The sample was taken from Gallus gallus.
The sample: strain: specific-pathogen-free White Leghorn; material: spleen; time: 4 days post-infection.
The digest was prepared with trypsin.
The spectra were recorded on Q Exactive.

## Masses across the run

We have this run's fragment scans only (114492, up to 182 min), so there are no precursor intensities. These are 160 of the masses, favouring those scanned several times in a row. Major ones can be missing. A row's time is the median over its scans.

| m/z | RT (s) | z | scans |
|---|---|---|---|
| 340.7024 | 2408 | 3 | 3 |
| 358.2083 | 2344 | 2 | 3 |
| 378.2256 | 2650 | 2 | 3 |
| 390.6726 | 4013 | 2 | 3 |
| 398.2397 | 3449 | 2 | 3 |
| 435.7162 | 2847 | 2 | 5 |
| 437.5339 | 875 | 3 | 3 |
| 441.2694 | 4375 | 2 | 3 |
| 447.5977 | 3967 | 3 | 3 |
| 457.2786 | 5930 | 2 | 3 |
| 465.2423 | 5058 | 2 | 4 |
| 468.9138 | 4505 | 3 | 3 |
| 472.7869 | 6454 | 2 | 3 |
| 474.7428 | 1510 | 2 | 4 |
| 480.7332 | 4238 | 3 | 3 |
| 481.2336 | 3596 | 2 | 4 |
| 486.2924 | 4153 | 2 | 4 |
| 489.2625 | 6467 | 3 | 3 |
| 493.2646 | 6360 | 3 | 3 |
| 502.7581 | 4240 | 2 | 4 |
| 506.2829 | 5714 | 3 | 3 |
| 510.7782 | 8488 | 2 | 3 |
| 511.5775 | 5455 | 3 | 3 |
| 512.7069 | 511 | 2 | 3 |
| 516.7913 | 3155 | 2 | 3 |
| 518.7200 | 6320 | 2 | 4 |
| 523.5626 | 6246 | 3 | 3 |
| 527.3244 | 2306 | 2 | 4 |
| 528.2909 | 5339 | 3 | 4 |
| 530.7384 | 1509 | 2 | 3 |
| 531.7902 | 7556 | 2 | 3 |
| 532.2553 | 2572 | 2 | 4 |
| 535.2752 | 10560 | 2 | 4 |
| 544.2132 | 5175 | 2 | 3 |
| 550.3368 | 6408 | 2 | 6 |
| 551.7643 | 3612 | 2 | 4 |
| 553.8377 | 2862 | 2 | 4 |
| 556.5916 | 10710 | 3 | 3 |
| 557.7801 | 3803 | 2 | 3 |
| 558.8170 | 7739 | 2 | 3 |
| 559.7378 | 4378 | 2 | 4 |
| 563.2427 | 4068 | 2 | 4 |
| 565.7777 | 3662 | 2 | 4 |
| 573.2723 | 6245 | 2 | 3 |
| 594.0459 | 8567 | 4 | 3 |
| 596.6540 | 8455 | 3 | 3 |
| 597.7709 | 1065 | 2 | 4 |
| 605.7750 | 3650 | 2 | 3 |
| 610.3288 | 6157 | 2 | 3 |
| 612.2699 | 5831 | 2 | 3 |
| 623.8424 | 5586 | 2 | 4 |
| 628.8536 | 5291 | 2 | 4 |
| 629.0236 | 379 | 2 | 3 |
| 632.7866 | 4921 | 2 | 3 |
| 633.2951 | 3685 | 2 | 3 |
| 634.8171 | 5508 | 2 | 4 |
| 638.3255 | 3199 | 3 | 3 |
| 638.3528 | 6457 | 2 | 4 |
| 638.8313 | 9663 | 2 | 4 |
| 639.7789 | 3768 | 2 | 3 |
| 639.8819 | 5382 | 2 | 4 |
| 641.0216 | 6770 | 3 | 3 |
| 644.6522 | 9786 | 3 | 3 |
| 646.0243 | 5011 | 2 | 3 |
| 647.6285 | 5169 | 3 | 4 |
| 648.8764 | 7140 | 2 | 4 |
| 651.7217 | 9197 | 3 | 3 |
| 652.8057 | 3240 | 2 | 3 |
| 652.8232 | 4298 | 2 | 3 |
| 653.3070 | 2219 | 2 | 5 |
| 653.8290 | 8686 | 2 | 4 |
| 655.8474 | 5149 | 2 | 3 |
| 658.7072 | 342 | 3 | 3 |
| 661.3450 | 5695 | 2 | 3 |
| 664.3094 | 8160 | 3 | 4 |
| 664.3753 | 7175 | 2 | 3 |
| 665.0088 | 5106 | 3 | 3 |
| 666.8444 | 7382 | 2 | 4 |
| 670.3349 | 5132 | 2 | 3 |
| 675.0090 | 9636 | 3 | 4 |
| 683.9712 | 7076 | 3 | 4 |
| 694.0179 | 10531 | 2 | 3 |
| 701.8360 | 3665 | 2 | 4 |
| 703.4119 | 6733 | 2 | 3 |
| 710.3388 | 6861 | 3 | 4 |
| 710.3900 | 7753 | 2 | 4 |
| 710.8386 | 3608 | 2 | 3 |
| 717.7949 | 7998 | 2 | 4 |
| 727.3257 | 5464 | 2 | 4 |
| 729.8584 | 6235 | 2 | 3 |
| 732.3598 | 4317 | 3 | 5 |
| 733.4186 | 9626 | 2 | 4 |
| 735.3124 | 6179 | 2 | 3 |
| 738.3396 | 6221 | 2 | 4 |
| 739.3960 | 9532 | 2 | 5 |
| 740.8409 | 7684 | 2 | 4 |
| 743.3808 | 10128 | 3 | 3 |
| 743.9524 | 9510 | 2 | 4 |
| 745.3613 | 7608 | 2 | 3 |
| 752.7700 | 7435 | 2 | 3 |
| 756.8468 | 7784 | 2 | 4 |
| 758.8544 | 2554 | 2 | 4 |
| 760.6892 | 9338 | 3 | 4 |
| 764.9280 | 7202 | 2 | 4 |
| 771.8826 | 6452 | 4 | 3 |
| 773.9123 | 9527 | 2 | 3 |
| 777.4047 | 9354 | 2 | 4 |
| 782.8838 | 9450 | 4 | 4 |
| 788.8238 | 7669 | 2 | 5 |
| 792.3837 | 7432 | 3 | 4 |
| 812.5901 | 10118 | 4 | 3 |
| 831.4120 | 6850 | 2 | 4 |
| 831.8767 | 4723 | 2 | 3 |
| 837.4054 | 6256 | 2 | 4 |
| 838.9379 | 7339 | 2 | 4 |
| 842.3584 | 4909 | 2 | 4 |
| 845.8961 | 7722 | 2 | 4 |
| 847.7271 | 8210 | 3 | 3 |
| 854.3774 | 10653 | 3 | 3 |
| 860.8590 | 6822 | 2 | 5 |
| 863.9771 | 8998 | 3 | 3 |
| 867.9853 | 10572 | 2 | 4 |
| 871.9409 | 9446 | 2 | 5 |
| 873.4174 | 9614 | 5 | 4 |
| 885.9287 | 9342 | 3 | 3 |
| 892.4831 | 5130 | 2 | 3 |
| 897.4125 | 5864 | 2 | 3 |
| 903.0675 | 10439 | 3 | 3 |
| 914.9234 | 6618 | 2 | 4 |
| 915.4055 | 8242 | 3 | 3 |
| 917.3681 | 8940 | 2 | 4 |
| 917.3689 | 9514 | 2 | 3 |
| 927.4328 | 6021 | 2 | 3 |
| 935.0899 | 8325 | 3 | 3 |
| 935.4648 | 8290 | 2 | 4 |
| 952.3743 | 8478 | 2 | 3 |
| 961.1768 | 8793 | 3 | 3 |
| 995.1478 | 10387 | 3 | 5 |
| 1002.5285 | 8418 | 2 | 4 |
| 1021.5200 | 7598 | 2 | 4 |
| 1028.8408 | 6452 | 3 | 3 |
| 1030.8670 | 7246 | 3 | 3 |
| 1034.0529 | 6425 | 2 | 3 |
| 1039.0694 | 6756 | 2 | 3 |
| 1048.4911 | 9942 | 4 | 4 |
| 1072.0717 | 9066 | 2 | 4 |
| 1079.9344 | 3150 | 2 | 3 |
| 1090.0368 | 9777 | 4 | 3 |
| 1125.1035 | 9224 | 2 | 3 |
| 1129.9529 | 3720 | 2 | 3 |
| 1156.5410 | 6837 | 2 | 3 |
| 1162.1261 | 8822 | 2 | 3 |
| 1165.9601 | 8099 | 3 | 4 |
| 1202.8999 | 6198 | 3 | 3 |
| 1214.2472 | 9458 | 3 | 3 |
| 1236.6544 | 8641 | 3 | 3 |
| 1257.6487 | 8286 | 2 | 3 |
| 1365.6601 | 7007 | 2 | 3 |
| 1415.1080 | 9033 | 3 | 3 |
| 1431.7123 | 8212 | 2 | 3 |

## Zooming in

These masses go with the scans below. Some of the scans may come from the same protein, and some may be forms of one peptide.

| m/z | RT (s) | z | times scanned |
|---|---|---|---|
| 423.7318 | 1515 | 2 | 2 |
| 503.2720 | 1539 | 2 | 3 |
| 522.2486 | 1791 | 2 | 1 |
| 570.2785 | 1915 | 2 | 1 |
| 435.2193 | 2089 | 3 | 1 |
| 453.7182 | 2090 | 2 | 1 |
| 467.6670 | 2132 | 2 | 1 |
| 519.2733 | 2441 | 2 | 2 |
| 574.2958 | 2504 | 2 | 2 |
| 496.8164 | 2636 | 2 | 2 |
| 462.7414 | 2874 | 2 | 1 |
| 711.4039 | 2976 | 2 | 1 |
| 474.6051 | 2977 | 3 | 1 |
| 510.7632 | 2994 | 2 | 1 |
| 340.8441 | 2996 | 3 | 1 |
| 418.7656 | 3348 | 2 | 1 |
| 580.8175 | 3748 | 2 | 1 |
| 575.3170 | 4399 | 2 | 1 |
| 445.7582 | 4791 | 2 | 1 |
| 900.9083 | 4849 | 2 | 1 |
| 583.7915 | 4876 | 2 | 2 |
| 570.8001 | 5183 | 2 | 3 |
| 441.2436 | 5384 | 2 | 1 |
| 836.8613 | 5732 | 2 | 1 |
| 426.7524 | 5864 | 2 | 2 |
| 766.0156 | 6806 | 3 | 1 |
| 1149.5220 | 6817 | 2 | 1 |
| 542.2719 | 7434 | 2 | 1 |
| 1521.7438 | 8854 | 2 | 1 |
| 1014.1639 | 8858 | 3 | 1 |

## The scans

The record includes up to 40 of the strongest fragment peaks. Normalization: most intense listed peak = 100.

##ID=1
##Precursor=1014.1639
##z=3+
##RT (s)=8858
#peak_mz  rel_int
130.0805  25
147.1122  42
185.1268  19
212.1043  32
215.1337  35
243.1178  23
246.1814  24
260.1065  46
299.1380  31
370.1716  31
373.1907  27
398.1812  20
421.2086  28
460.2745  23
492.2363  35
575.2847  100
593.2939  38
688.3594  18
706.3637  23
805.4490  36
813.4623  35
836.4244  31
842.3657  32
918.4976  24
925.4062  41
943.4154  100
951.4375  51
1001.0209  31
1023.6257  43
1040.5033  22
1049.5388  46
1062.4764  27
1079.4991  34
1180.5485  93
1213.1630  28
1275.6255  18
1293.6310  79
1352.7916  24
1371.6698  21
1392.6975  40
Marked peaks: {"y1 +K": 147.11, "y2 +V": 246.18, "y4 +DV": 460.27, "y8": 951.44, "y9 +Q": 1079.50, "y10 +T": 1180.55, "y11 +L": 1293.63, "y12 +V": 1392.70, "y18^2": 1001.02, "y19^2 +P": 1049.54, "b7": 842.37, "b8 +T": 943.42, "y9-17": 1062.48, "y11-18": 1275.63, "b8-18": 925.41, "int(PN)": 212.10, "int(PNW)": 398.18, "int(PPPE)": 421.21, "int(PPPEAT)": 593.29}
Rank 1: EISDPNWTPPPEATLVLTQDNFDDVVK
Estimated probability: 90%
Competing matches: nothing close
Source protein: Protein disulfide-isomerase A4 (PDIA4, A0A8V0XTG7)

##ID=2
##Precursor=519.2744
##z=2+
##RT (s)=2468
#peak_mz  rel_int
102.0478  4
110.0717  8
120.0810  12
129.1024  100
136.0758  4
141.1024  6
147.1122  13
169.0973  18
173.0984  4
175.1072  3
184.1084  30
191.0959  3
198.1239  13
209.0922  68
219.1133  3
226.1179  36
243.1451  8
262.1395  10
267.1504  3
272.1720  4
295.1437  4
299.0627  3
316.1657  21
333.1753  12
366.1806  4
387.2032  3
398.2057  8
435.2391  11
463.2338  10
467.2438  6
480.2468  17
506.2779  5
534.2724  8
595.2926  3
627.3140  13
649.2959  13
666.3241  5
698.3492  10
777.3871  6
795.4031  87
Marked peaks: {"y1 +K": 147.11, "y2 +D": 262.14, "y3 +A": 333.18, "y4 +F": 480.25, "y5 +F": 627.31, "y6 +A": 698.35, "y7 +P": 795.40, "y7^2": 398.21, "b2 +NK": 243.15, "y1-18": 129.10, "y7-18": 777.39, "b2-17": 226.12, "int(PAF)": 316.17, "int(AFF)": 366.18, "int(PAFF)": 463.23, "int(PAFFA)": 534.27, "int(PAFFAD)": 649.30, "F immonium": 120.08}
Rank 1: NKPAFFADK
Estimated probability: 99%
Competing matches: nothing close
Source protein: Annexin (Q6B344)

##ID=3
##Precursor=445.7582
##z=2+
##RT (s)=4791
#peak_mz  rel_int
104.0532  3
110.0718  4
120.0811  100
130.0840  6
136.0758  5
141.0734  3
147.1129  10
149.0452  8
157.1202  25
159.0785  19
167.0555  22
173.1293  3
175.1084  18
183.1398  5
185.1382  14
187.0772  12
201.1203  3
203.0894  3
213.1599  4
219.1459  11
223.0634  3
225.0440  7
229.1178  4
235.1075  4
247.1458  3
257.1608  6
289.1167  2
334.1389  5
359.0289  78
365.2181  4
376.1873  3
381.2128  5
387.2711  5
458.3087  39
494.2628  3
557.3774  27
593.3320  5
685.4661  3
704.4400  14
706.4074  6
Marked peaks: {"y3 +IVR": 387.27, "y4 +A": 458.31, "y5 +V": 557.38, "y6 +F": 704.44, "b3 +DAF": 334.14, "y2-17": 257.16, "a2": 159.08, "int(IV)": 213.16, "int(FV)": 247.15, "F immonium": 120.08}
Rank 1: DAFVAIVR
Estimated probability: 99%
Competing matches: nothing close
Source protein: Annexin (Q6B344)

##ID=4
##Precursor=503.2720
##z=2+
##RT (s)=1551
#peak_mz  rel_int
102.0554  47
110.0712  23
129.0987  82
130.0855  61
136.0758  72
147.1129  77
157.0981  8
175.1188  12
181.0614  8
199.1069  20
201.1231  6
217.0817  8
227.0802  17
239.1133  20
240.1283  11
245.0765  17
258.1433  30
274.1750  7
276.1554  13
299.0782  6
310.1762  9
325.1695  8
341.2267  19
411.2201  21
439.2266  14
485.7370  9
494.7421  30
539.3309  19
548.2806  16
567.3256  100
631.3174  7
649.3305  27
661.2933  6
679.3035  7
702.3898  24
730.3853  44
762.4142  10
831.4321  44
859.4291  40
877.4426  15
Marked peaks: {"y1 +K": 147.11, "y2 +E": 276.16, "b3 +RLA": 341.23, "b5 +PE": 567.33, "b6 +Y": 730.39, "b7 +E": 859.43, "y1-17": 130.09, "y2-18": 258.14, "y7-18": 831.43, "a5": 539.33, "a6": 702.39, "E immonium": 102.06, "Y immonium": 136.08}
Rank 1: RLAPEYEK
Estimated probability: 99%
Competing matches: nothing close
Source protein: Protein disulfide-isomerase A4 (PDIA4, A0A8V0XTG7)

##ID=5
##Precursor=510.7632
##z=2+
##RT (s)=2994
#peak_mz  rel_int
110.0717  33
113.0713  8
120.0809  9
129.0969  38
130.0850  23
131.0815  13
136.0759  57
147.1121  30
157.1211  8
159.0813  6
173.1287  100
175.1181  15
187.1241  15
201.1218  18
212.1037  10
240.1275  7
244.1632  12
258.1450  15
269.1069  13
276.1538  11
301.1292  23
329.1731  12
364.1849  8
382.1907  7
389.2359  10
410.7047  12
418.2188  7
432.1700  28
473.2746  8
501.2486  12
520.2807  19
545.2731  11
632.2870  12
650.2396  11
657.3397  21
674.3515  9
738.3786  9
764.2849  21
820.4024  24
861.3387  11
Marked peaks: {"y1 +K": 147.11, "y2 +E": 276.15, "y3 +I": 389.24, "y4 +M": 520.28, "y5 +H": 657.34, "y5^2": 329.17, "y6 +Y": 820.40, "y6^2": 410.70, "b2 +SL": 201.12, "b3 +Y": 364.18, "b4 +H": 501.25, "b5 +M": 632.29, "y1-17": 130.09, "y2-18": 258.15, "a2": 173.13, "int(HM)": 269.11, "int(YH)": 301.13, "int(HMI)": 382.19, "int(YHM)": 432.17, "H immonium": 110.07, "Y immonium": 136.08}
Rank 1: SLYHMIEK
Estimated probability: 99%
Competing matches: nothing close
Source protein: Annexin (Q6B344)

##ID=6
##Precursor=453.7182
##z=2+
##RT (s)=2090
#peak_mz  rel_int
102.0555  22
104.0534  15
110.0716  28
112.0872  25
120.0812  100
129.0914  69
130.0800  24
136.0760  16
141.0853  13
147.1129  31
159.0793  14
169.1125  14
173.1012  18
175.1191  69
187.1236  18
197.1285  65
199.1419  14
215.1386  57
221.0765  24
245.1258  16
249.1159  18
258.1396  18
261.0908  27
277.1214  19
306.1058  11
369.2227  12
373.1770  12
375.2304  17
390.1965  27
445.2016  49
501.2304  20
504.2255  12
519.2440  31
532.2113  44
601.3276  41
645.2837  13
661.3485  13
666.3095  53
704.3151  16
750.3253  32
Marked peaks: {"y1 +R": 175.12, "y3 +LS": 375.23, "y5 +PE": 601.33, "y6 +C(+45.99)": 750.33, "b2 +RC(+45.99)": 306.11, "b5 +PEL": 645.28, "y2-17": 245.13, "prec-17^2": 445.20, "E immonium": 102.06, "R-17 immonium": 112.09}
Rank 1: RC(+45.99)PELSR
Estimated probability: 80%
Competing matches: nothing close
Source protein: N-acetyl-D-glucosamine kinase (LOC107051359, A0A8V0Z6C2), if the peptide is right

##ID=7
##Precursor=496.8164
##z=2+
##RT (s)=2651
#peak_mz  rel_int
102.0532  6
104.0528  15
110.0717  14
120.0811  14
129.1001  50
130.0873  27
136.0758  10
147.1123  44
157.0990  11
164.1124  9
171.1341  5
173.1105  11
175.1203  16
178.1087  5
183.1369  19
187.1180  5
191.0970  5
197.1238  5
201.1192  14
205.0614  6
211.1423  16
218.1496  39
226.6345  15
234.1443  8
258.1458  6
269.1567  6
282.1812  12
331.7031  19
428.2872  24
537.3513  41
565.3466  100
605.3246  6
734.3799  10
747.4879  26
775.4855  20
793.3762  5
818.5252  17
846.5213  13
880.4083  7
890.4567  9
Marked peaks: {"y1 +K": 147.11, "y2 +A": 218.15, "y4 +PL": 428.29, "b4^2": 226.63, "b5 +I": 565.35, "b6^2 +P": 331.70, "b7 +L": 775.49, "b8 +A": 846.52, "y1-17": 130.09, "a5": 537.35, "a7": 747.49, "a8": 818.53, "int(PI)": 211.14, "int(PLA)": 282.18}
Rank 1: RTPPIPLAK
Estimated probability: 98%
Competing matches: nothing close
Source protein: Protein disulfide-isomerase A4 (PDIA4, A0A8V0XTG7)

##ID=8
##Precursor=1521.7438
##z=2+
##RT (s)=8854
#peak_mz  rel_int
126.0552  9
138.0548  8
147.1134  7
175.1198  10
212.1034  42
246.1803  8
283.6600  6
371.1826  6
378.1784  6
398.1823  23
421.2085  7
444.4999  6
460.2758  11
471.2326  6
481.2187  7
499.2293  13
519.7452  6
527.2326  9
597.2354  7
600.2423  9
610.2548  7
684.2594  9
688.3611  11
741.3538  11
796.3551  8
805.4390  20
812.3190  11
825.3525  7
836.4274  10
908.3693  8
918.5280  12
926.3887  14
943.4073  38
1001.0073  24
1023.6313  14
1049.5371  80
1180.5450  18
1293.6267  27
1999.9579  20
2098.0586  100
Marked peaks: {"y1 +K": 147.11, "y2 +V": 246.18, "y4 +DV": 460.28, "y10": 1180.55, "y11 +L": 1293.63, "y18^2": 1001.01, "y19 +P": 2098.06, "y19^2": 1049.54, "b8": 943.41, "b8-17": 926.39, "int(PN)": 212.10, "int(PNW)": 398.18, "int(PPPE)": 421.21, "int(PNWT)": 499.23}
Rank 1: EISDPNWTPPPEATLVLTQDNFDDVVK via the M+2 peak
Estimated probability: 85%
Competing matches: nothing close
Source protein: Protein disulfide-isomerase A4 (PDIA4, A0A8V0XTG7)

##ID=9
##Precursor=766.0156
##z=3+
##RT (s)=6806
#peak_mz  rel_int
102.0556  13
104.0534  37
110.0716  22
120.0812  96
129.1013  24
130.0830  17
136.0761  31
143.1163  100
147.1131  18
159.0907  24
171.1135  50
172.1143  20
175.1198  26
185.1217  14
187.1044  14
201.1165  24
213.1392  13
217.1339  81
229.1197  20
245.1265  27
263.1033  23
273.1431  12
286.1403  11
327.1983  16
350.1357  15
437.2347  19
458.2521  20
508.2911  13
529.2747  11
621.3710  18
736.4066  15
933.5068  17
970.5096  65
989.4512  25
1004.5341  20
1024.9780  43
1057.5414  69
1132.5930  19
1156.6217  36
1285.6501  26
Marked peaks: {"y1 +R": 175.12, "y4 +AYV": 508.29, "y5 +I": 621.37, "y6 +D": 736.41, "y7^2 +H": 437.23, "y8 +P": 970.51, "y9 +S": 1057.54, "y9^2": 529.27, "y10 +V": 1156.62, "y11 +E": 1285.65, "b2 +AV": 171.11, "a2": 143.12, "int(EV)": 229.12, "int(FD)": 263.10, "int(FDS)": 350.14, "E immonium": 102.06, "M immonium": 104.05, "H immonium": 110.07, "F immonium": 120.08, "Y immonium": 136.08}
Rank 1: AVFDSMDNMEVSPHDIAYVR
Estimated probability: 99%
Competing matches: nothing close
Source protein: N-acetyl-D-glucosamine kinase (LOC107051359, A0A8V0Z6C2)

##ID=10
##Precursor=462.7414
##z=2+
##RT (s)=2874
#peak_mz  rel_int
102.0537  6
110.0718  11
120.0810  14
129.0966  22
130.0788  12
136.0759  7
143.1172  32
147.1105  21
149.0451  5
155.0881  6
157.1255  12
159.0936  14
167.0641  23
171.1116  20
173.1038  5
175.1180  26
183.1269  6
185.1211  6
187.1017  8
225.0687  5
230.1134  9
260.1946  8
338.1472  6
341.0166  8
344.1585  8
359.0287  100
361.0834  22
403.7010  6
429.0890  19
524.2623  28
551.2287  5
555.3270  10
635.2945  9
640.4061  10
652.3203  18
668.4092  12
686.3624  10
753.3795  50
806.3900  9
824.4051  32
Marked peaks: {"y1 +R": 175.12, "y3 +YW": 524.26, "y4 +Q": 652.32, "y5 +T": 753.38, "y6 +A": 824.41, "b2 +VA": 171.11, "y4-17": 635.29, "y6-18": 806.39, "y6-18^2": 403.70, "a2": 143.12, "Y immonium": 136.08, "W immonium": 159.09}
Rank 1: VATQYWR via the M+1 peak
Estimated probability: 99%
Competing matches: nothing close
Source protein: Protein disulfide-isomerase A4 (PDIA4, A0A8V0XTG7)

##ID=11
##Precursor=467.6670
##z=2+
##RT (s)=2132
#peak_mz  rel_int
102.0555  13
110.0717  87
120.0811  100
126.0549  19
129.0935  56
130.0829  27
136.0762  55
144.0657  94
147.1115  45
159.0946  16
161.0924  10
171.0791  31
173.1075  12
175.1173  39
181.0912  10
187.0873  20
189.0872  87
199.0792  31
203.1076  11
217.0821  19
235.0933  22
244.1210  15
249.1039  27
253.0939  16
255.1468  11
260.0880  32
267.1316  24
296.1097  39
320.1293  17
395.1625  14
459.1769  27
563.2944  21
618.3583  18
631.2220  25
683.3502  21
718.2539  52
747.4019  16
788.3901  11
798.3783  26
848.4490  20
Marked peaks: {"y1 +K": 147.11, "y2 +C(+45.99)": 296.11, "y3 +Y": 459.18, "y5 +GD": 631.22, "y6 +S": 718.25, "b2 +DT": 217.08, "a2": 189.09, "int(SGD)": 260.09, "Y immonium": 136.08}
Rank 1: DTSGDYC(+45.99)K
Estimated probability: 99%
Competing matches: nothing close
Source protein: Annexin (Q6B344)

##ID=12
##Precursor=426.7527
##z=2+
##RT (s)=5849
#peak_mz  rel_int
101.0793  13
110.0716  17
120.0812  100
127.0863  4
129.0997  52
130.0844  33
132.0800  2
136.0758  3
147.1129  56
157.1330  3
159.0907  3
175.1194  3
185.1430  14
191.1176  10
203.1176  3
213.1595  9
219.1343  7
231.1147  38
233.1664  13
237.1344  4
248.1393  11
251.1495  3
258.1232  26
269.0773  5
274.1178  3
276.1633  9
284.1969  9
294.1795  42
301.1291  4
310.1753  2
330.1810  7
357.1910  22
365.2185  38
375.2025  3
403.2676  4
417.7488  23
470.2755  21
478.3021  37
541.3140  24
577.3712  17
Marked peaks: {"y1 +K": 147.11, "y2 +F": 294.18, "y3 +A": 365.22, "y4 +L": 478.30, "y5 +V": 577.37, "b3 +QFV": 375.20, "y1-17": 130.08, "b2-18": 258.12, "b3-18": 357.19, "b4-18": 470.28, "b5-18": 541.31, "a2": 248.14, "prec-18^2": 417.75, "int(VL)": 213.16, "int(VLA)": 284.20, "F immonium": 120.08}
Rank 1: QFVLAFK
Estimated probability: 98%
Competing matches: nothing close
Source protein: Protein disulfide-isomerase A4 (PDIA4, A0A8V0XTG7)

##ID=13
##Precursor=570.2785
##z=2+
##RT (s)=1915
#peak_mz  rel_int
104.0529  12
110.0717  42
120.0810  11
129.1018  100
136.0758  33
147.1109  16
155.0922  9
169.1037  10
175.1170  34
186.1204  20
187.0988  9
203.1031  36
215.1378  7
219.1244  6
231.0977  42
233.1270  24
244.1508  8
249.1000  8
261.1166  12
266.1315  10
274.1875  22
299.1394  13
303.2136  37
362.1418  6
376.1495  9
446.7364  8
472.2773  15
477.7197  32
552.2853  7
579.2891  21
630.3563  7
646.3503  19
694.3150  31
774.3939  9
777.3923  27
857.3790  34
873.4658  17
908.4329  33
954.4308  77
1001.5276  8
Marked peaks: {"y1 +R": 175.12, "y5": 579.29, "y6 +D": 694.32, "y7 +Y": 857.38, "y8 +P": 954.43, "y8^2": 477.72, "int(PYD)": 376.15, "Y immonium": 136.08}
Rank 1: GKPYDYSGPR
Estimated probability: 99%
Competing matches: nothing close
Source protein: Protein disulfide-isomerase A4 (PDIA4, A0A8V0XTG7)

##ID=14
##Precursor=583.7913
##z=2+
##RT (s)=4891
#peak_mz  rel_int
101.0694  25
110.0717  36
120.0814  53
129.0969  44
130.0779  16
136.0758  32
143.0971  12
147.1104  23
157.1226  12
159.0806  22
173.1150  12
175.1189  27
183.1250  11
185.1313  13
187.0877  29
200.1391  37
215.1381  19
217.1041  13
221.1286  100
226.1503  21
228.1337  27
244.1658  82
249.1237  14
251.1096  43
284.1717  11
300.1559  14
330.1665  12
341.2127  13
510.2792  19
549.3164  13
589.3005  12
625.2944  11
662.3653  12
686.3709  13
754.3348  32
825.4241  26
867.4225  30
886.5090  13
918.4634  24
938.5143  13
Marked peaks: {"y1 +K": 147.11, "y2 +P": 244.17, "y5 +VMD": 589.30, "y8 +DTI": 918.46, "b2 +TF": 249.12, "a2": 221.13, "int(DTI)": 330.17, "F immonium": 120.08}
Rank 1: TFDTIVMDPK
Estimated probability: 90%
Competing matches: nothing close
Source protein: Protein disulfide-isomerase A4 (PDIA4, A0A8V0XTG7)

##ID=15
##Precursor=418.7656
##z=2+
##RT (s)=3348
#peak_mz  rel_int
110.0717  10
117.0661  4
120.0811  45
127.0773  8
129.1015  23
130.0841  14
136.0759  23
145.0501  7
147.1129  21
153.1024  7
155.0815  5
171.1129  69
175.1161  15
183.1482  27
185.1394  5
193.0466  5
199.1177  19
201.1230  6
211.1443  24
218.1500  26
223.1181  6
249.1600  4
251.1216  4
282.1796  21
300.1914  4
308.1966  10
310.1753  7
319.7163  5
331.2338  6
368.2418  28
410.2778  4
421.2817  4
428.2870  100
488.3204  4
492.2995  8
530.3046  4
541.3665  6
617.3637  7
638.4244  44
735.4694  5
Against scan 7, the neutral mass is about 156.10 Da lighter. Shared peaks include scan 7's y1, y2 and y4.
Marked peaks: {"y1 +K": 147.11, "y2 +A": 218.15, "y3 +L": 331.23, "y4 +P": 428.29, "y5 +I": 541.37, "y6 +P": 638.42, "y6^2": 319.72, "y7 +P": 735.47, "y7^2": 368.24, "y1-18": 129.10, "y1-17": 130.08, "y2-17": 201.12, "y4-18": 410.28, "a2": 171.11, "int(PI-28)": 183.15, "int(PI)": 211.14, "int(PLA)": 282.18, "int(PPI)": 308.20, "int(PIPL)": 421.28}
Rank 1: TPPIPLAK
Estimated probability: 99%
Competing matches: nothing close
Source protein: Protein disulfide-isomerase A4 (PDIA4, A0A8V0XTG7)

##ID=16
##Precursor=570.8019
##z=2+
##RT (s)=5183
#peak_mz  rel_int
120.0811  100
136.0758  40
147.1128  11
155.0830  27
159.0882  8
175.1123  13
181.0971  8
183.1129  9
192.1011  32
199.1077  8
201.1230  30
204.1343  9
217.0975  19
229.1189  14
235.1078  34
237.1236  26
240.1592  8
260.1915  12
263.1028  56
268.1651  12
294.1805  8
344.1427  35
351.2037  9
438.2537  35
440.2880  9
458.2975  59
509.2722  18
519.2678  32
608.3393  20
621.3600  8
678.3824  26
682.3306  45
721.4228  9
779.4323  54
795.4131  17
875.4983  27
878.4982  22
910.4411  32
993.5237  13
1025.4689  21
Marked peaks: {"y1 +K": 147.11, "y4 +PTL": 458.30, "y5 +Y": 621.36, "y6 +G": 678.38, "y7 +T": 779.43, "y8 +V": 878.50, "y9 +D": 993.52, "b2 +FD": 263.10, "y4-18": 440.29, "a2": 235.11, "int(PT-18)": 181.10, "int(VT-18)": 183.11, "int(PT)": 199.11, "int(VT)": 201.12, "F immonium": 120.08, "Y immonium": 136.08}
Rank 1: FDVTGYPTLK
Estimated probability: 99%
Competing matches: nothing close
Source protein: Protein disulfide-isomerase A4 (PDIA4, A0A8V0XTG7)
Likely co-fragmented peptide: LDDLYGTWR [z=2] - b2 229.12, b3 344.14, y4 519.27, y5 682.33, y6 795.41, y7 910.44, y8 1025.47

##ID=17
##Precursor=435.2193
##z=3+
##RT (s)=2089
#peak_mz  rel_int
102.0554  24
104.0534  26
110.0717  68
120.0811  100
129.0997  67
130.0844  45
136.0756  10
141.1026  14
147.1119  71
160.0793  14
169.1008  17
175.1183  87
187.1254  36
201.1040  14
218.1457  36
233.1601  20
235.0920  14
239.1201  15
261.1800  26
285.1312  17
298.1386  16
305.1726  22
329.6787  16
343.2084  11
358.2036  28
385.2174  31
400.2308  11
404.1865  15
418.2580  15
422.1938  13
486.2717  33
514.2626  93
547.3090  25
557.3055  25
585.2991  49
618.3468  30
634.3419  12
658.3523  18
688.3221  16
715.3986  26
Marked peaks: {"y1 +K": 147.11, "y2 +A": 218.15, "y5 +SEI": 547.31, "y6 +S": 634.34, "b2 +FH": 285.13, "b3 +H": 422.19, "y1-17": 130.08, "b3-18": 404.19, "E immonium": 102.06, "H immonium": 110.07, "F immonium": 120.08}
Rank 1: FHHTFSSEIAK
Estimated probability: 99%
Competing matches: nothing close
Source protein: Protein disulfide-isomerase A4 (PDIA4, A0A8V0XTG7)
Likely co-fragmented peptide: RVEEAPAELSAK [z=3] - b3 385.22, b4 514.26, b5 585.30, y6 618.35, y7 715.40

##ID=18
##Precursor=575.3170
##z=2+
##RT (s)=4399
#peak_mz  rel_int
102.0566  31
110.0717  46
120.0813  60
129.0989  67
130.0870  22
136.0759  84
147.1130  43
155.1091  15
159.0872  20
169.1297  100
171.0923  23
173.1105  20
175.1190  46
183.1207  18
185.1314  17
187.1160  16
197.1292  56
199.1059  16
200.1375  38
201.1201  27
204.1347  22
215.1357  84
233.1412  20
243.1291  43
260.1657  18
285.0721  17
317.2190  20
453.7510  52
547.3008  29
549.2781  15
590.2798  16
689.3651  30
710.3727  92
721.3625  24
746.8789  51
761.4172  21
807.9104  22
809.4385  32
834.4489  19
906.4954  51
Marked peaks: {"y1 +K": 147.11, "y2 +G": 204.13, "y3 +L": 317.22, "y6 +YTE": 710.37, "y7 +V": 809.44, "y8 +P": 906.50, "y8^2": 453.75, "y1-17": 130.09, "int(PVYTE)": 590.28, "E immonium": 102.06, "Y immonium": 136.08}
Rank 1: LEPVYTELGK via the M+1 peak
Estimated probability: 99%
Competing matches: nothing close
Source protein: Protein disulfide-isomerase A4 (PDIA4, A0A8V0XTG7)

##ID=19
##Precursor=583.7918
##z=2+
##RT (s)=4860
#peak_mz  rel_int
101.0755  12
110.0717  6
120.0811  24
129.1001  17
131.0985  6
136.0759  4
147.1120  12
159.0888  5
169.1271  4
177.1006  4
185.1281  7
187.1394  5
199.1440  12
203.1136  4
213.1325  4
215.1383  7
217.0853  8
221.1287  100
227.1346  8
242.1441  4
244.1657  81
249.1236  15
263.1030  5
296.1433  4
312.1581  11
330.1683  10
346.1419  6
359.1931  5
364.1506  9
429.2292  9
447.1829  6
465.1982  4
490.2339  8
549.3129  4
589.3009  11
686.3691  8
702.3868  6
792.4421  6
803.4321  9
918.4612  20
The same precursor as scan 14. The peaks in common include scan 14's b2, y1, y2, y5 and y8.
Marked peaks: {"y1 +K": 147.11, "y2 +P": 244.17, "y3 +D": 359.19, "y4 +M": 490.23, "y5 +V": 589.30, "y6 +I": 702.39, "y7 +T": 803.43, "y8 +D": 918.46, "b2 +TF": 249.12, "b3 +D": 364.15, "b4 +T": 465.20, "b3-18": 346.14, "b4-18": 447.18, "a2": 221.13, "int(TI)": 215.14, "int(FD)": 263.10, "int(DTI-18)": 312.16, "int(DTI)": 330.17, "F immonium": 120.08}
Rank 1: TFDTIVMDPK
Estimated probability: 99%
Competing matches: nothing close
Source protein: Protein disulfide-isomerase A4 (PDIA4, A0A8V0XTG7)

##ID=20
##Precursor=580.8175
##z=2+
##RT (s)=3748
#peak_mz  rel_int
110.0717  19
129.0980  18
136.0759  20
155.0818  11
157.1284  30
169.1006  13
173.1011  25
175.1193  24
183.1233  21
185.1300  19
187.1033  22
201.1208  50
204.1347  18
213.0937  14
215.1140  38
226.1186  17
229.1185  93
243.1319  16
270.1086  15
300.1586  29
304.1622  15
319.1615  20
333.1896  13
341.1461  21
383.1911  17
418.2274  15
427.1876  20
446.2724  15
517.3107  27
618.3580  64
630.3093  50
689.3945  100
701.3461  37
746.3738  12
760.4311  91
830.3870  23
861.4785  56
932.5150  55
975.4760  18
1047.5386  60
Marked peaks: {"y1 +R": 175.12, "y3 +AS": 333.19, "y4 +L": 446.27, "y5 +A": 517.31, "y6 +T": 618.36, "y7 +A": 689.39, "y8 +A": 760.43, "y9 +T": 861.48, "y10 +A": 932.52, "y11 +D": 1047.54, "b2 +ID": 229.12, "b3 +A": 300.16, "b4-18": 383.19, "a2": 201.12, "int(AL)": 185.13}
Rank 1: IDATAATALASR
Estimated probability: 99%
Competing matches: nothing close
Source protein: Protein disulfide-isomerase A4 (PDIA4, A0A8V0XTG7)

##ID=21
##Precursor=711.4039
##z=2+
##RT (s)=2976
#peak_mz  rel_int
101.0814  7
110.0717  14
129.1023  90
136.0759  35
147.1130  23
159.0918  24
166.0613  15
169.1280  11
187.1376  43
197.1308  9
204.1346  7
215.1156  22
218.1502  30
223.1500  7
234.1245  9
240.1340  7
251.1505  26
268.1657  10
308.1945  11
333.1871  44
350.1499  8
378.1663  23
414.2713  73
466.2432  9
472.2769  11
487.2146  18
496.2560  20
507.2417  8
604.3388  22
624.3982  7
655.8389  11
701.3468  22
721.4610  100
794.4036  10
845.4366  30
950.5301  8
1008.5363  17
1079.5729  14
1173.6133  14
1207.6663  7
Marked peaks: {"y1 +K": 147.11, "y2 +A": 218.15, "y4 +PV": 414.27, "y7 +PPI": 721.46, "y9 +ND": 950.53, "y10 +E": 1079.57, "y11 +K": 1207.67, "y11^2": 604.34, "b4": 472.28, "b6 +ND": 701.35, "b9 +PPI": 1008.54, "y1-18": 129.10, "b2-18": 197.13, "b9-17^2": 496.26, "int(PVA)": 268.17, "int(PPI)": 308.19, "int(KEND)": 487.21}
Rank 1: TLKENDPPIPVAK
Estimated probability: 99%
Competing matches: nothing close
Source protein: Protein disulfide-isomerase A4 (PDIA4, A0A8V0XTG7)

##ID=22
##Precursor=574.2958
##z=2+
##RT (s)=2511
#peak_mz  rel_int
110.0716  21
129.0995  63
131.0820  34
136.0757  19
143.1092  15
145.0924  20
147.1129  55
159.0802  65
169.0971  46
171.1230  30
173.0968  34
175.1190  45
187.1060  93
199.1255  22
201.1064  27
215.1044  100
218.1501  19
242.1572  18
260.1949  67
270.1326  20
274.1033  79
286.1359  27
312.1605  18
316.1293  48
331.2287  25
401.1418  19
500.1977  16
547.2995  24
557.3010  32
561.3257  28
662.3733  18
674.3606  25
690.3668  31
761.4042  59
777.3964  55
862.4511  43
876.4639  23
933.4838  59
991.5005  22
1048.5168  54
Marked peaks: {"y1 +K": 147.11, "y2 +A": 218.15, "y5 +TEL": 561.33, "y6 +E": 690.37, "y7 +A": 761.40, "y8 +T": 862.45, "y9 +A": 933.48, "y10 +D": 1048.52, "b2 +VD": 215.10, "a2": 187.11}
Rank 1: VDATAETELAK
Estimated probability: 99%
Competing matches: nothing close
Source protein: Protein disulfide-isomerase A4 (PDIA4, A0A8V0XTG7)

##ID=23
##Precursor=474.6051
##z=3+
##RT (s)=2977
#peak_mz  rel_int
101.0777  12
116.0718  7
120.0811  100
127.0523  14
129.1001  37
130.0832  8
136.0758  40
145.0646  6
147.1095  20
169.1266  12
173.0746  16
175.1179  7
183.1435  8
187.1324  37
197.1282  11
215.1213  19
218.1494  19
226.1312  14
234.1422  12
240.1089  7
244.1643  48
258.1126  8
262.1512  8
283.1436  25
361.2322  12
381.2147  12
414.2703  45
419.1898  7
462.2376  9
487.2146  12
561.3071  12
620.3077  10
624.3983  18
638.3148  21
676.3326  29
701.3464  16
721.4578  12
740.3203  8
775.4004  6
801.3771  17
The same neutral mass as scan 21, at another charge and at about the same time. Recurring here: that scan's b6, y2, y4 and y7.
Marked peaks: {"y2 +AK": 218.15, "y4 +PV": 414.27, "y7 +PPI": 721.46, "y7^2": 361.23, "b6": 701.35, "y1-18": 129.10, "b2-18": 197.13}
Rank 1: TLKENDPPIPVAK
Estimated probability: 90%
Competing matches: nothing close
Source protein: Protein disulfide-isomerase A4 (PDIA4, A0A8V0XTG7)

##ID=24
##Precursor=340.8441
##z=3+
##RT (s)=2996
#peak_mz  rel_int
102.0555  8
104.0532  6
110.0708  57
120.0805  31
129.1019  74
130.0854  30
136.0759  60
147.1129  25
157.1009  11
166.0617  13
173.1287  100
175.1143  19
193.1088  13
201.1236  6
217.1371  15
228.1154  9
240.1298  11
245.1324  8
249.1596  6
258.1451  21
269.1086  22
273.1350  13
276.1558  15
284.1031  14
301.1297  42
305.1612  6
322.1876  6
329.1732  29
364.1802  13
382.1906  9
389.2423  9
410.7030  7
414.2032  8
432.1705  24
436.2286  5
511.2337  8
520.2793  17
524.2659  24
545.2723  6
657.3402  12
Same neutral mass as scan 5, in a different charge state and at about the same time. Recurring here: scan 5's b2, y1, y2, y3, y4, y5, y5^2 and y6^2.
Marked peaks: {"y1 +K": 147.11, "y2 +E": 276.16, "y3 +I": 389.24, "y4 +M": 520.28, "y5 +H": 657.34, "y5^2": 329.17, "y6^2 +Y": 410.70, "b2 +SL": 201.12, "y1-18": 129.10, "y1-17": 130.09, "y2-18": 258.15, "a2": 173.13, "int(MI-28)": 217.14, "int(MI)": 245.13, "int(HM)": 269.11, "int(YH-28)": 273.14, "int(YH)": 301.13, "int(HMI)": 382.19, "int(YHM)": 432.17, "int(HMIE)": 511.23, "E immonium": 102.06, "M immonium": 104.05, "H immonium": 110.07, "Y immonium": 136.08}
Rank 1: SLYHMIEK
Estimated probability: 99%
Competing matches: nothing close
Source protein: Annexin (Q6B344)

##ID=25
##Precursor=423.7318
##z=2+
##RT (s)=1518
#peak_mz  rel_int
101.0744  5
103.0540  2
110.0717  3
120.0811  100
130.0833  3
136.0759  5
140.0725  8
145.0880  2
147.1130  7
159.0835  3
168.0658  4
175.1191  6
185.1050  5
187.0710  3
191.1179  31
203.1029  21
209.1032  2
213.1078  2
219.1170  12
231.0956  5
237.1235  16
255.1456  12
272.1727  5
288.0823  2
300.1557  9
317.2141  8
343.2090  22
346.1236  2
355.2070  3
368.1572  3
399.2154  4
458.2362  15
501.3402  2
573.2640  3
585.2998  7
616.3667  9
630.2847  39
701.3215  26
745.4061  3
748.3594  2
Marked peaks: {"y1 +K": 147.11, "y3 +VA": 317.21, "y5 +AI": 501.34, "y6 +D": 616.37, "y7 +E": 745.41, "b2 +TE": 231.10, "b3 +D": 346.12, "a2": 203.10}
Rank 1: TEDAIVAK
Estimated probability: 90%
Competing matches: nothing close
Source protein: Protein disulfide-isomerase A4 (PDIA4, A0A8V0XTG7)

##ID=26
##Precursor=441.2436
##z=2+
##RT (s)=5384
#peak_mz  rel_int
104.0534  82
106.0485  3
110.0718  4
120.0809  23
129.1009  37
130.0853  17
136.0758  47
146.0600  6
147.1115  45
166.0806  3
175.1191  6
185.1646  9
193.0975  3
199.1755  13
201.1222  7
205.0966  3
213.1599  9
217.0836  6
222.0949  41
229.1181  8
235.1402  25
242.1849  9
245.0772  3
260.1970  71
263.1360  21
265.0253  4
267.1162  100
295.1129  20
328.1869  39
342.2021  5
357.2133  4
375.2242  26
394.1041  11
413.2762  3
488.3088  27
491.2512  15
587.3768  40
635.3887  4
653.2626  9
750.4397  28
Marked peaks: {"y1 +K": 147.11, "y2 +L": 260.20, "y3 +D": 375.22, "y4 +L": 488.31, "y5 +V": 587.38, "y6 +Y": 750.44, "b2 +MY": 295.11, "y1-18": 129.10, "y1-17": 130.09, "y2-18": 242.18, "y3-18": 357.21, "a2": 267.12, "int(VL-28)": 185.16, "int(LD-28)": 201.12, "int(VL)": 213.16, "int(LD)": 229.12, "int(VLD)": 328.19, "int(LDL)": 342.20, "int(YVLD)": 491.25, "M immonium": 104.05, "Y immonium": 136.08}
Rank 1: MYVLDLK
Estimated probability: 98%
Competing matches: nothing close
Source protein: Protein disulfide-isomerase A4 (PDIA4, A0A8V0XTG7)

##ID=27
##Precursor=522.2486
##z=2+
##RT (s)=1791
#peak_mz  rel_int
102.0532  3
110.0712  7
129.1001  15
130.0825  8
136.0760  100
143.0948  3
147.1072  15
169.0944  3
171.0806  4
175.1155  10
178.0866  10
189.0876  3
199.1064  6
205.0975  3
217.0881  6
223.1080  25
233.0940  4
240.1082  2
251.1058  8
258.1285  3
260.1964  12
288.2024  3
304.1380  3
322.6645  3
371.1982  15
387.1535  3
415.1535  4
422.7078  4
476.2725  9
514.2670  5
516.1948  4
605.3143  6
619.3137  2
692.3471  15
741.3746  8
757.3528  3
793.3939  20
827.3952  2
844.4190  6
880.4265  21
Marked peaks: {"y2 +IK": 260.20, "y4 +SE": 476.27, "y5 +E": 605.31, "y6 +S": 692.35, "y7 +T": 793.39, "y8 +S": 880.43, "b2 +YS": 251.11, "b2-18": 233.09, "a2": 223.11, "int(ST)": 189.09, "Y immonium": 136.08}
Rank 1: YSTSESEIK
Estimated probability: 99%
Competing matches: nothing close
Source protein: Protein disulfide-isomerase A4 (PDIA4, A0A8V0XTG7)

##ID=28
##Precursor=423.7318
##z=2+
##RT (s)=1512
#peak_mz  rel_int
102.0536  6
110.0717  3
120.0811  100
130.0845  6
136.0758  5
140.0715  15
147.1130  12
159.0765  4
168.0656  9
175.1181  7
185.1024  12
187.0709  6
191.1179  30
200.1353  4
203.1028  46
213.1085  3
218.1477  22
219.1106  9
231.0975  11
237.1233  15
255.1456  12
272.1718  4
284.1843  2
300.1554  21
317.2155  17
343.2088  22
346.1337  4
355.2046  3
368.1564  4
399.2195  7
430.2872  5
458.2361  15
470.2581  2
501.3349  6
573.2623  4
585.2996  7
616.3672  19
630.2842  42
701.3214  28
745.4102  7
Same precursor as scan 25 and at about the same time. The peaks in common include that scan's b2, y1, y3, y5, y6 and y7.
Marked peaks: {"y1 +K": 147.11, "y2 +A": 218.15, "y3 +V": 317.22, "y5 +AI": 501.33, "y6 +D": 616.37, "y7 +E": 745.41, "b2 +TE": 231.10, "y1-17": 130.08, "a2": 203.10, "int(DAI)": 300.16, "E immonium": 102.05}
Rank 1: TEDAIVAK
Estimated probability: 99%
Competing matches: nothing close
Source protein: Protein disulfide-isomerase A4 (PDIA4, A0A8V0XTG7)

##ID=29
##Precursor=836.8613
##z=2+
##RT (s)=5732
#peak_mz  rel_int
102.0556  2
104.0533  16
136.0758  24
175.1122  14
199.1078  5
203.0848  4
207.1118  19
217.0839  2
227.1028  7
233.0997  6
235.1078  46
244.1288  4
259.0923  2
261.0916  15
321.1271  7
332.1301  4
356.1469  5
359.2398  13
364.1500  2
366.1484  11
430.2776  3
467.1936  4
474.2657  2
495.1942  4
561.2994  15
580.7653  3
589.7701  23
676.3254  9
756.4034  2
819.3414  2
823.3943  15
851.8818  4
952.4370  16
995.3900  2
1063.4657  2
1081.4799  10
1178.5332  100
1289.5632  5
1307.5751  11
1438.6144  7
Marked peaks: {"y3 +ALR": 359.24, "y4 +D": 474.27, "y5 +S": 561.30, "y6 +D": 676.33, "y7 +F": 823.39, "y8 +E": 952.44, "y9 +E": 1081.48, "y10 +P": 1178.53, "y10^2": 589.77, "y11 +E": 1307.58, "y12 +M": 1438.61, "b2 +YA": 235.11, "b3 +M": 366.15, "b4 +E": 495.19, "y9-18": 1063.47, "y10-18^2": 580.77, "y11-18": 1289.56, "a2": 207.11, "a4": 467.19, "int(EP-28)": 199.11, "int(AM)": 203.08, "int(EP)": 227.10, "int(EE)": 259.09, "int(ME)": 261.09, "int(AME)": 332.13, "int(EPE)": 356.15, "E immonium": 102.06, "M immonium": 104.05, "Y immonium": 136.08}
Rank 1: YAMEPEEFDSDALR
Estimated probability: 99%
Competing matches: nothing close
Source protein: Protein disulfide-isomerase A4 (PDIA4, A0A8V0XTG7)

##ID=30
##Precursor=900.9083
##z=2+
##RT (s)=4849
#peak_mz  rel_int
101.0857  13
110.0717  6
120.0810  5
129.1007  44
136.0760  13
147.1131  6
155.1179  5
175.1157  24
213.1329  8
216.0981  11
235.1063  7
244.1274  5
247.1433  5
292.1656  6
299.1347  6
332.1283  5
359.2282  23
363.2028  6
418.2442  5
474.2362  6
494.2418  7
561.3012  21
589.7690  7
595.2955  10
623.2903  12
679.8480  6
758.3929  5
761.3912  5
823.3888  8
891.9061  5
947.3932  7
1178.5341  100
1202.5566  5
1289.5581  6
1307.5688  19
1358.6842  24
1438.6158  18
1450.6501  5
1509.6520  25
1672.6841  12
Against scan 29, the neutral mass is about 128.09 Da heavier. Shared peaks include that scan's y5, y7, y10, y10^2, y11 and y12. Shifted by that mass: scan 29's b2 to 363.20 (b3 here), b3 to 494.24 (b4 here), b4 to 623.29 (b5 here).
Marked peaks: {"y1 +R": 175.12, "y5": 561.30, "y7 +FD": 823.39, "y10 +PEE": 1178.53, "y10^2": 589.77, "y11 +E": 1307.57, "y12 +M": 1438.62, "y13 +A": 1509.65, "b2 +KY": 292.17, "b3 +A": 363.20, "b4 +M": 494.24, "b5 +E": 623.29, "y11-18": 1289.56, "prec-18^2": 891.91, "int(YA)": 235.11, "int(AME)": 332.13, "F immonium": 120.08, "Y immonium": 136.08}
Rank 1: KYAMEPEEFDSDALR
Estimated probability: 99%
Competing matches: nothing close
Source protein: Protein disulfide-isomerase A4 (PDIA4, A0A8V0XTG7)

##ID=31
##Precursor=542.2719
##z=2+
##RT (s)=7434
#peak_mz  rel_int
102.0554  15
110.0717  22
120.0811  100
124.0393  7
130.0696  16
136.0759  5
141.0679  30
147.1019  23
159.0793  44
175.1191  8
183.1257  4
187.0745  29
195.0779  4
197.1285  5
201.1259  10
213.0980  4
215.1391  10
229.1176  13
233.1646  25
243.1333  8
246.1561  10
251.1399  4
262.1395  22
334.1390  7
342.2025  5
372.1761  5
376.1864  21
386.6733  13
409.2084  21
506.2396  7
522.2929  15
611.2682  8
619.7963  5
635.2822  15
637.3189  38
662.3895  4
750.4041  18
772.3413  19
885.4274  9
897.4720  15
Marked peaks: {"y2 +DK": 262.14, "y3 +F": 409.21, "y4 +L": 522.29, "y5 +D": 637.32, "y6 +I": 750.40, "y7 +F": 897.47, "b3 +GEF": 334.14, "int(ID)": 229.12, "int(IDL)": 342.20, "int(FID)": 376.19, "E immonium": 102.06, "F immonium": 120.08}
Rank 1: GEFIDLFDK
Estimated probability: 99%
Competing matches: nothing close
Source protein: Annexin (Q6B344)

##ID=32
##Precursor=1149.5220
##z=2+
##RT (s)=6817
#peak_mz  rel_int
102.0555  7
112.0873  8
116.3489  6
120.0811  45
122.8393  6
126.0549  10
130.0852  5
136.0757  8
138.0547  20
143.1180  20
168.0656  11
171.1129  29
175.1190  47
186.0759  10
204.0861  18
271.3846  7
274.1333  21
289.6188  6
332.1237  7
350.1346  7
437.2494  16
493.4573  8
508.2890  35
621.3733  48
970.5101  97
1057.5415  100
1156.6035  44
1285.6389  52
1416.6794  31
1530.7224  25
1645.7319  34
Marked peaks: {"y1 +R": 175.12, "y3 +YV": 437.25, "y4 +A": 508.29, "y5 +I": 621.37, "y8 +PHD": 970.51, "y9 +S": 1057.54, "y10 +V": 1156.60, "y11 +E": 1285.64, "y12 +M": 1416.68, "y13 +N": 1530.72, "y14 +D": 1645.73, "b2 +AV": 171.11, "a2": 143.12, "int(FDS-18)": 332.12, "int(FDS)": 350.13, "E immonium": 102.06, "R-17 immonium": 112.09, "F immonium": 120.08, "Y immonium": 136.08}
Rank 1: AVFDSMDNMEVSPHDIAYVR via the M+2 peak
Estimated probability: 99%
Competing matches: nothing close
Source protein: N-acetyl-D-glucosamine kinase (LOC107051359, A0A8V0Z6C2)

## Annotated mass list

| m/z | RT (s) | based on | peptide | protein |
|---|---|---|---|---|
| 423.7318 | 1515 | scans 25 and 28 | TEDAIVAK | PDIA4 |
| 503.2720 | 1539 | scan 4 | RLAPEYEK | PDIA4 |
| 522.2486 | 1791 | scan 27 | YSTSESEIK | PDIA4 |
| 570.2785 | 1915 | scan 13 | GKPYDYSGPR | PDIA4 |
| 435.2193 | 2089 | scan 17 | FHHTFSSEIAK | PDIA4 |
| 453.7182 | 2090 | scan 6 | RC(+45.99)PELSR (uncertain) | N-acetyl-D-glucosamine kinase (A0A8V0Z6C2), if the peptide is right |
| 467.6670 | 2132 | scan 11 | DTSGDYC(+45.99)K | Annexin (Q6B344) |
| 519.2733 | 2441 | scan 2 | NKPAFFADK | Annexin (Q6B344) |
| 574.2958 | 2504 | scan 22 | VDATAETELAK | PDIA4 |
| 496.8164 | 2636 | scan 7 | RTPPIPLAK | PDIA4 |
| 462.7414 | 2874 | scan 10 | VATQYWR via the M+1 peak | PDIA4 |
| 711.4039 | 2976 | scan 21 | TLKENDPPIPVAK | PDIA4 |
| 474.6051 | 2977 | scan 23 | TLKENDPPIPVAK | PDIA4 |
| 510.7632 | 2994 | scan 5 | SLYHMIEK | Annexin (Q6B344) |
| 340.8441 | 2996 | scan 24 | SLYHMIEK | Annexin (Q6B344) |
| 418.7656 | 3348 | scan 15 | TPPIPLAK | PDIA4 |
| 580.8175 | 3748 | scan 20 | IDATAATALASR | PDIA4 |
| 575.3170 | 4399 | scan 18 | LEPVYTELGK via the M+1 peak | PDIA4 |
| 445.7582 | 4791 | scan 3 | DAFVAIVR | Annexin (Q6B344) |
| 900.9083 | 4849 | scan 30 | KYAMEPEEFDSDALR | PDIA4 |
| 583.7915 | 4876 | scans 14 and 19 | TFDTIVMDPK | PDIA4 |
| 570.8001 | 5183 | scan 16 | FDVTGYPTLK | PDIA4 |
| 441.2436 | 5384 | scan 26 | MYVLDLK | PDIA4 |
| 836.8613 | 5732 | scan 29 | YAMEPEEFDSDALR | PDIA4 |
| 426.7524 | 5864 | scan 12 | QFVLAFK | PDIA4 |
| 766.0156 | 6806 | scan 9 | AVFDSMDNMEVSPHDIAYVR | N-acetyl-D-glucosamine kinase (A0A8V0Z6C2) |
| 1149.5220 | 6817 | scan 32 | AVFDSMDNMEVSPHDIAYVR via the M+2 peak | N-acetyl-D-glucosamine kinase (A0A8V0Z6C2) |
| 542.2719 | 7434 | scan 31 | GEFIDLFDK | Annexin (Q6B344) |
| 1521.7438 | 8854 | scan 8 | EISDPNWTPPPEATLVLTQDNFDDVVK via the M+2 peak | PDIA4 |
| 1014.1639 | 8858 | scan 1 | EISDPNWTPPPEATLVLTQDNFDDVVK | PDIA4 |

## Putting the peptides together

- Scans 1, 4, 7, 8, 10, 12, 13, 14, 15, 16, 17, 18, 19, 20, 21, 22, 23, 25, 26, 27, 28, 29 and 30: 19 peptides of Protein disulfide-isomerase A4 (PDIA4, A0A8V0XTG7). These scans cover residues 103-127, 152-159, 162-188, 207-214, 222-241, 243-252, 257-266, 332-342, 367-373, 375-383, 426-432, 482-503, 531-540 and 558-567 of its 642 residues.
- Scans 2, 3, 5, 11, 24 and 31: 5 peptides of Annexin (Q6B344). These scans cover residues 587-594, 598-606 and 638-662 of its 672 residues.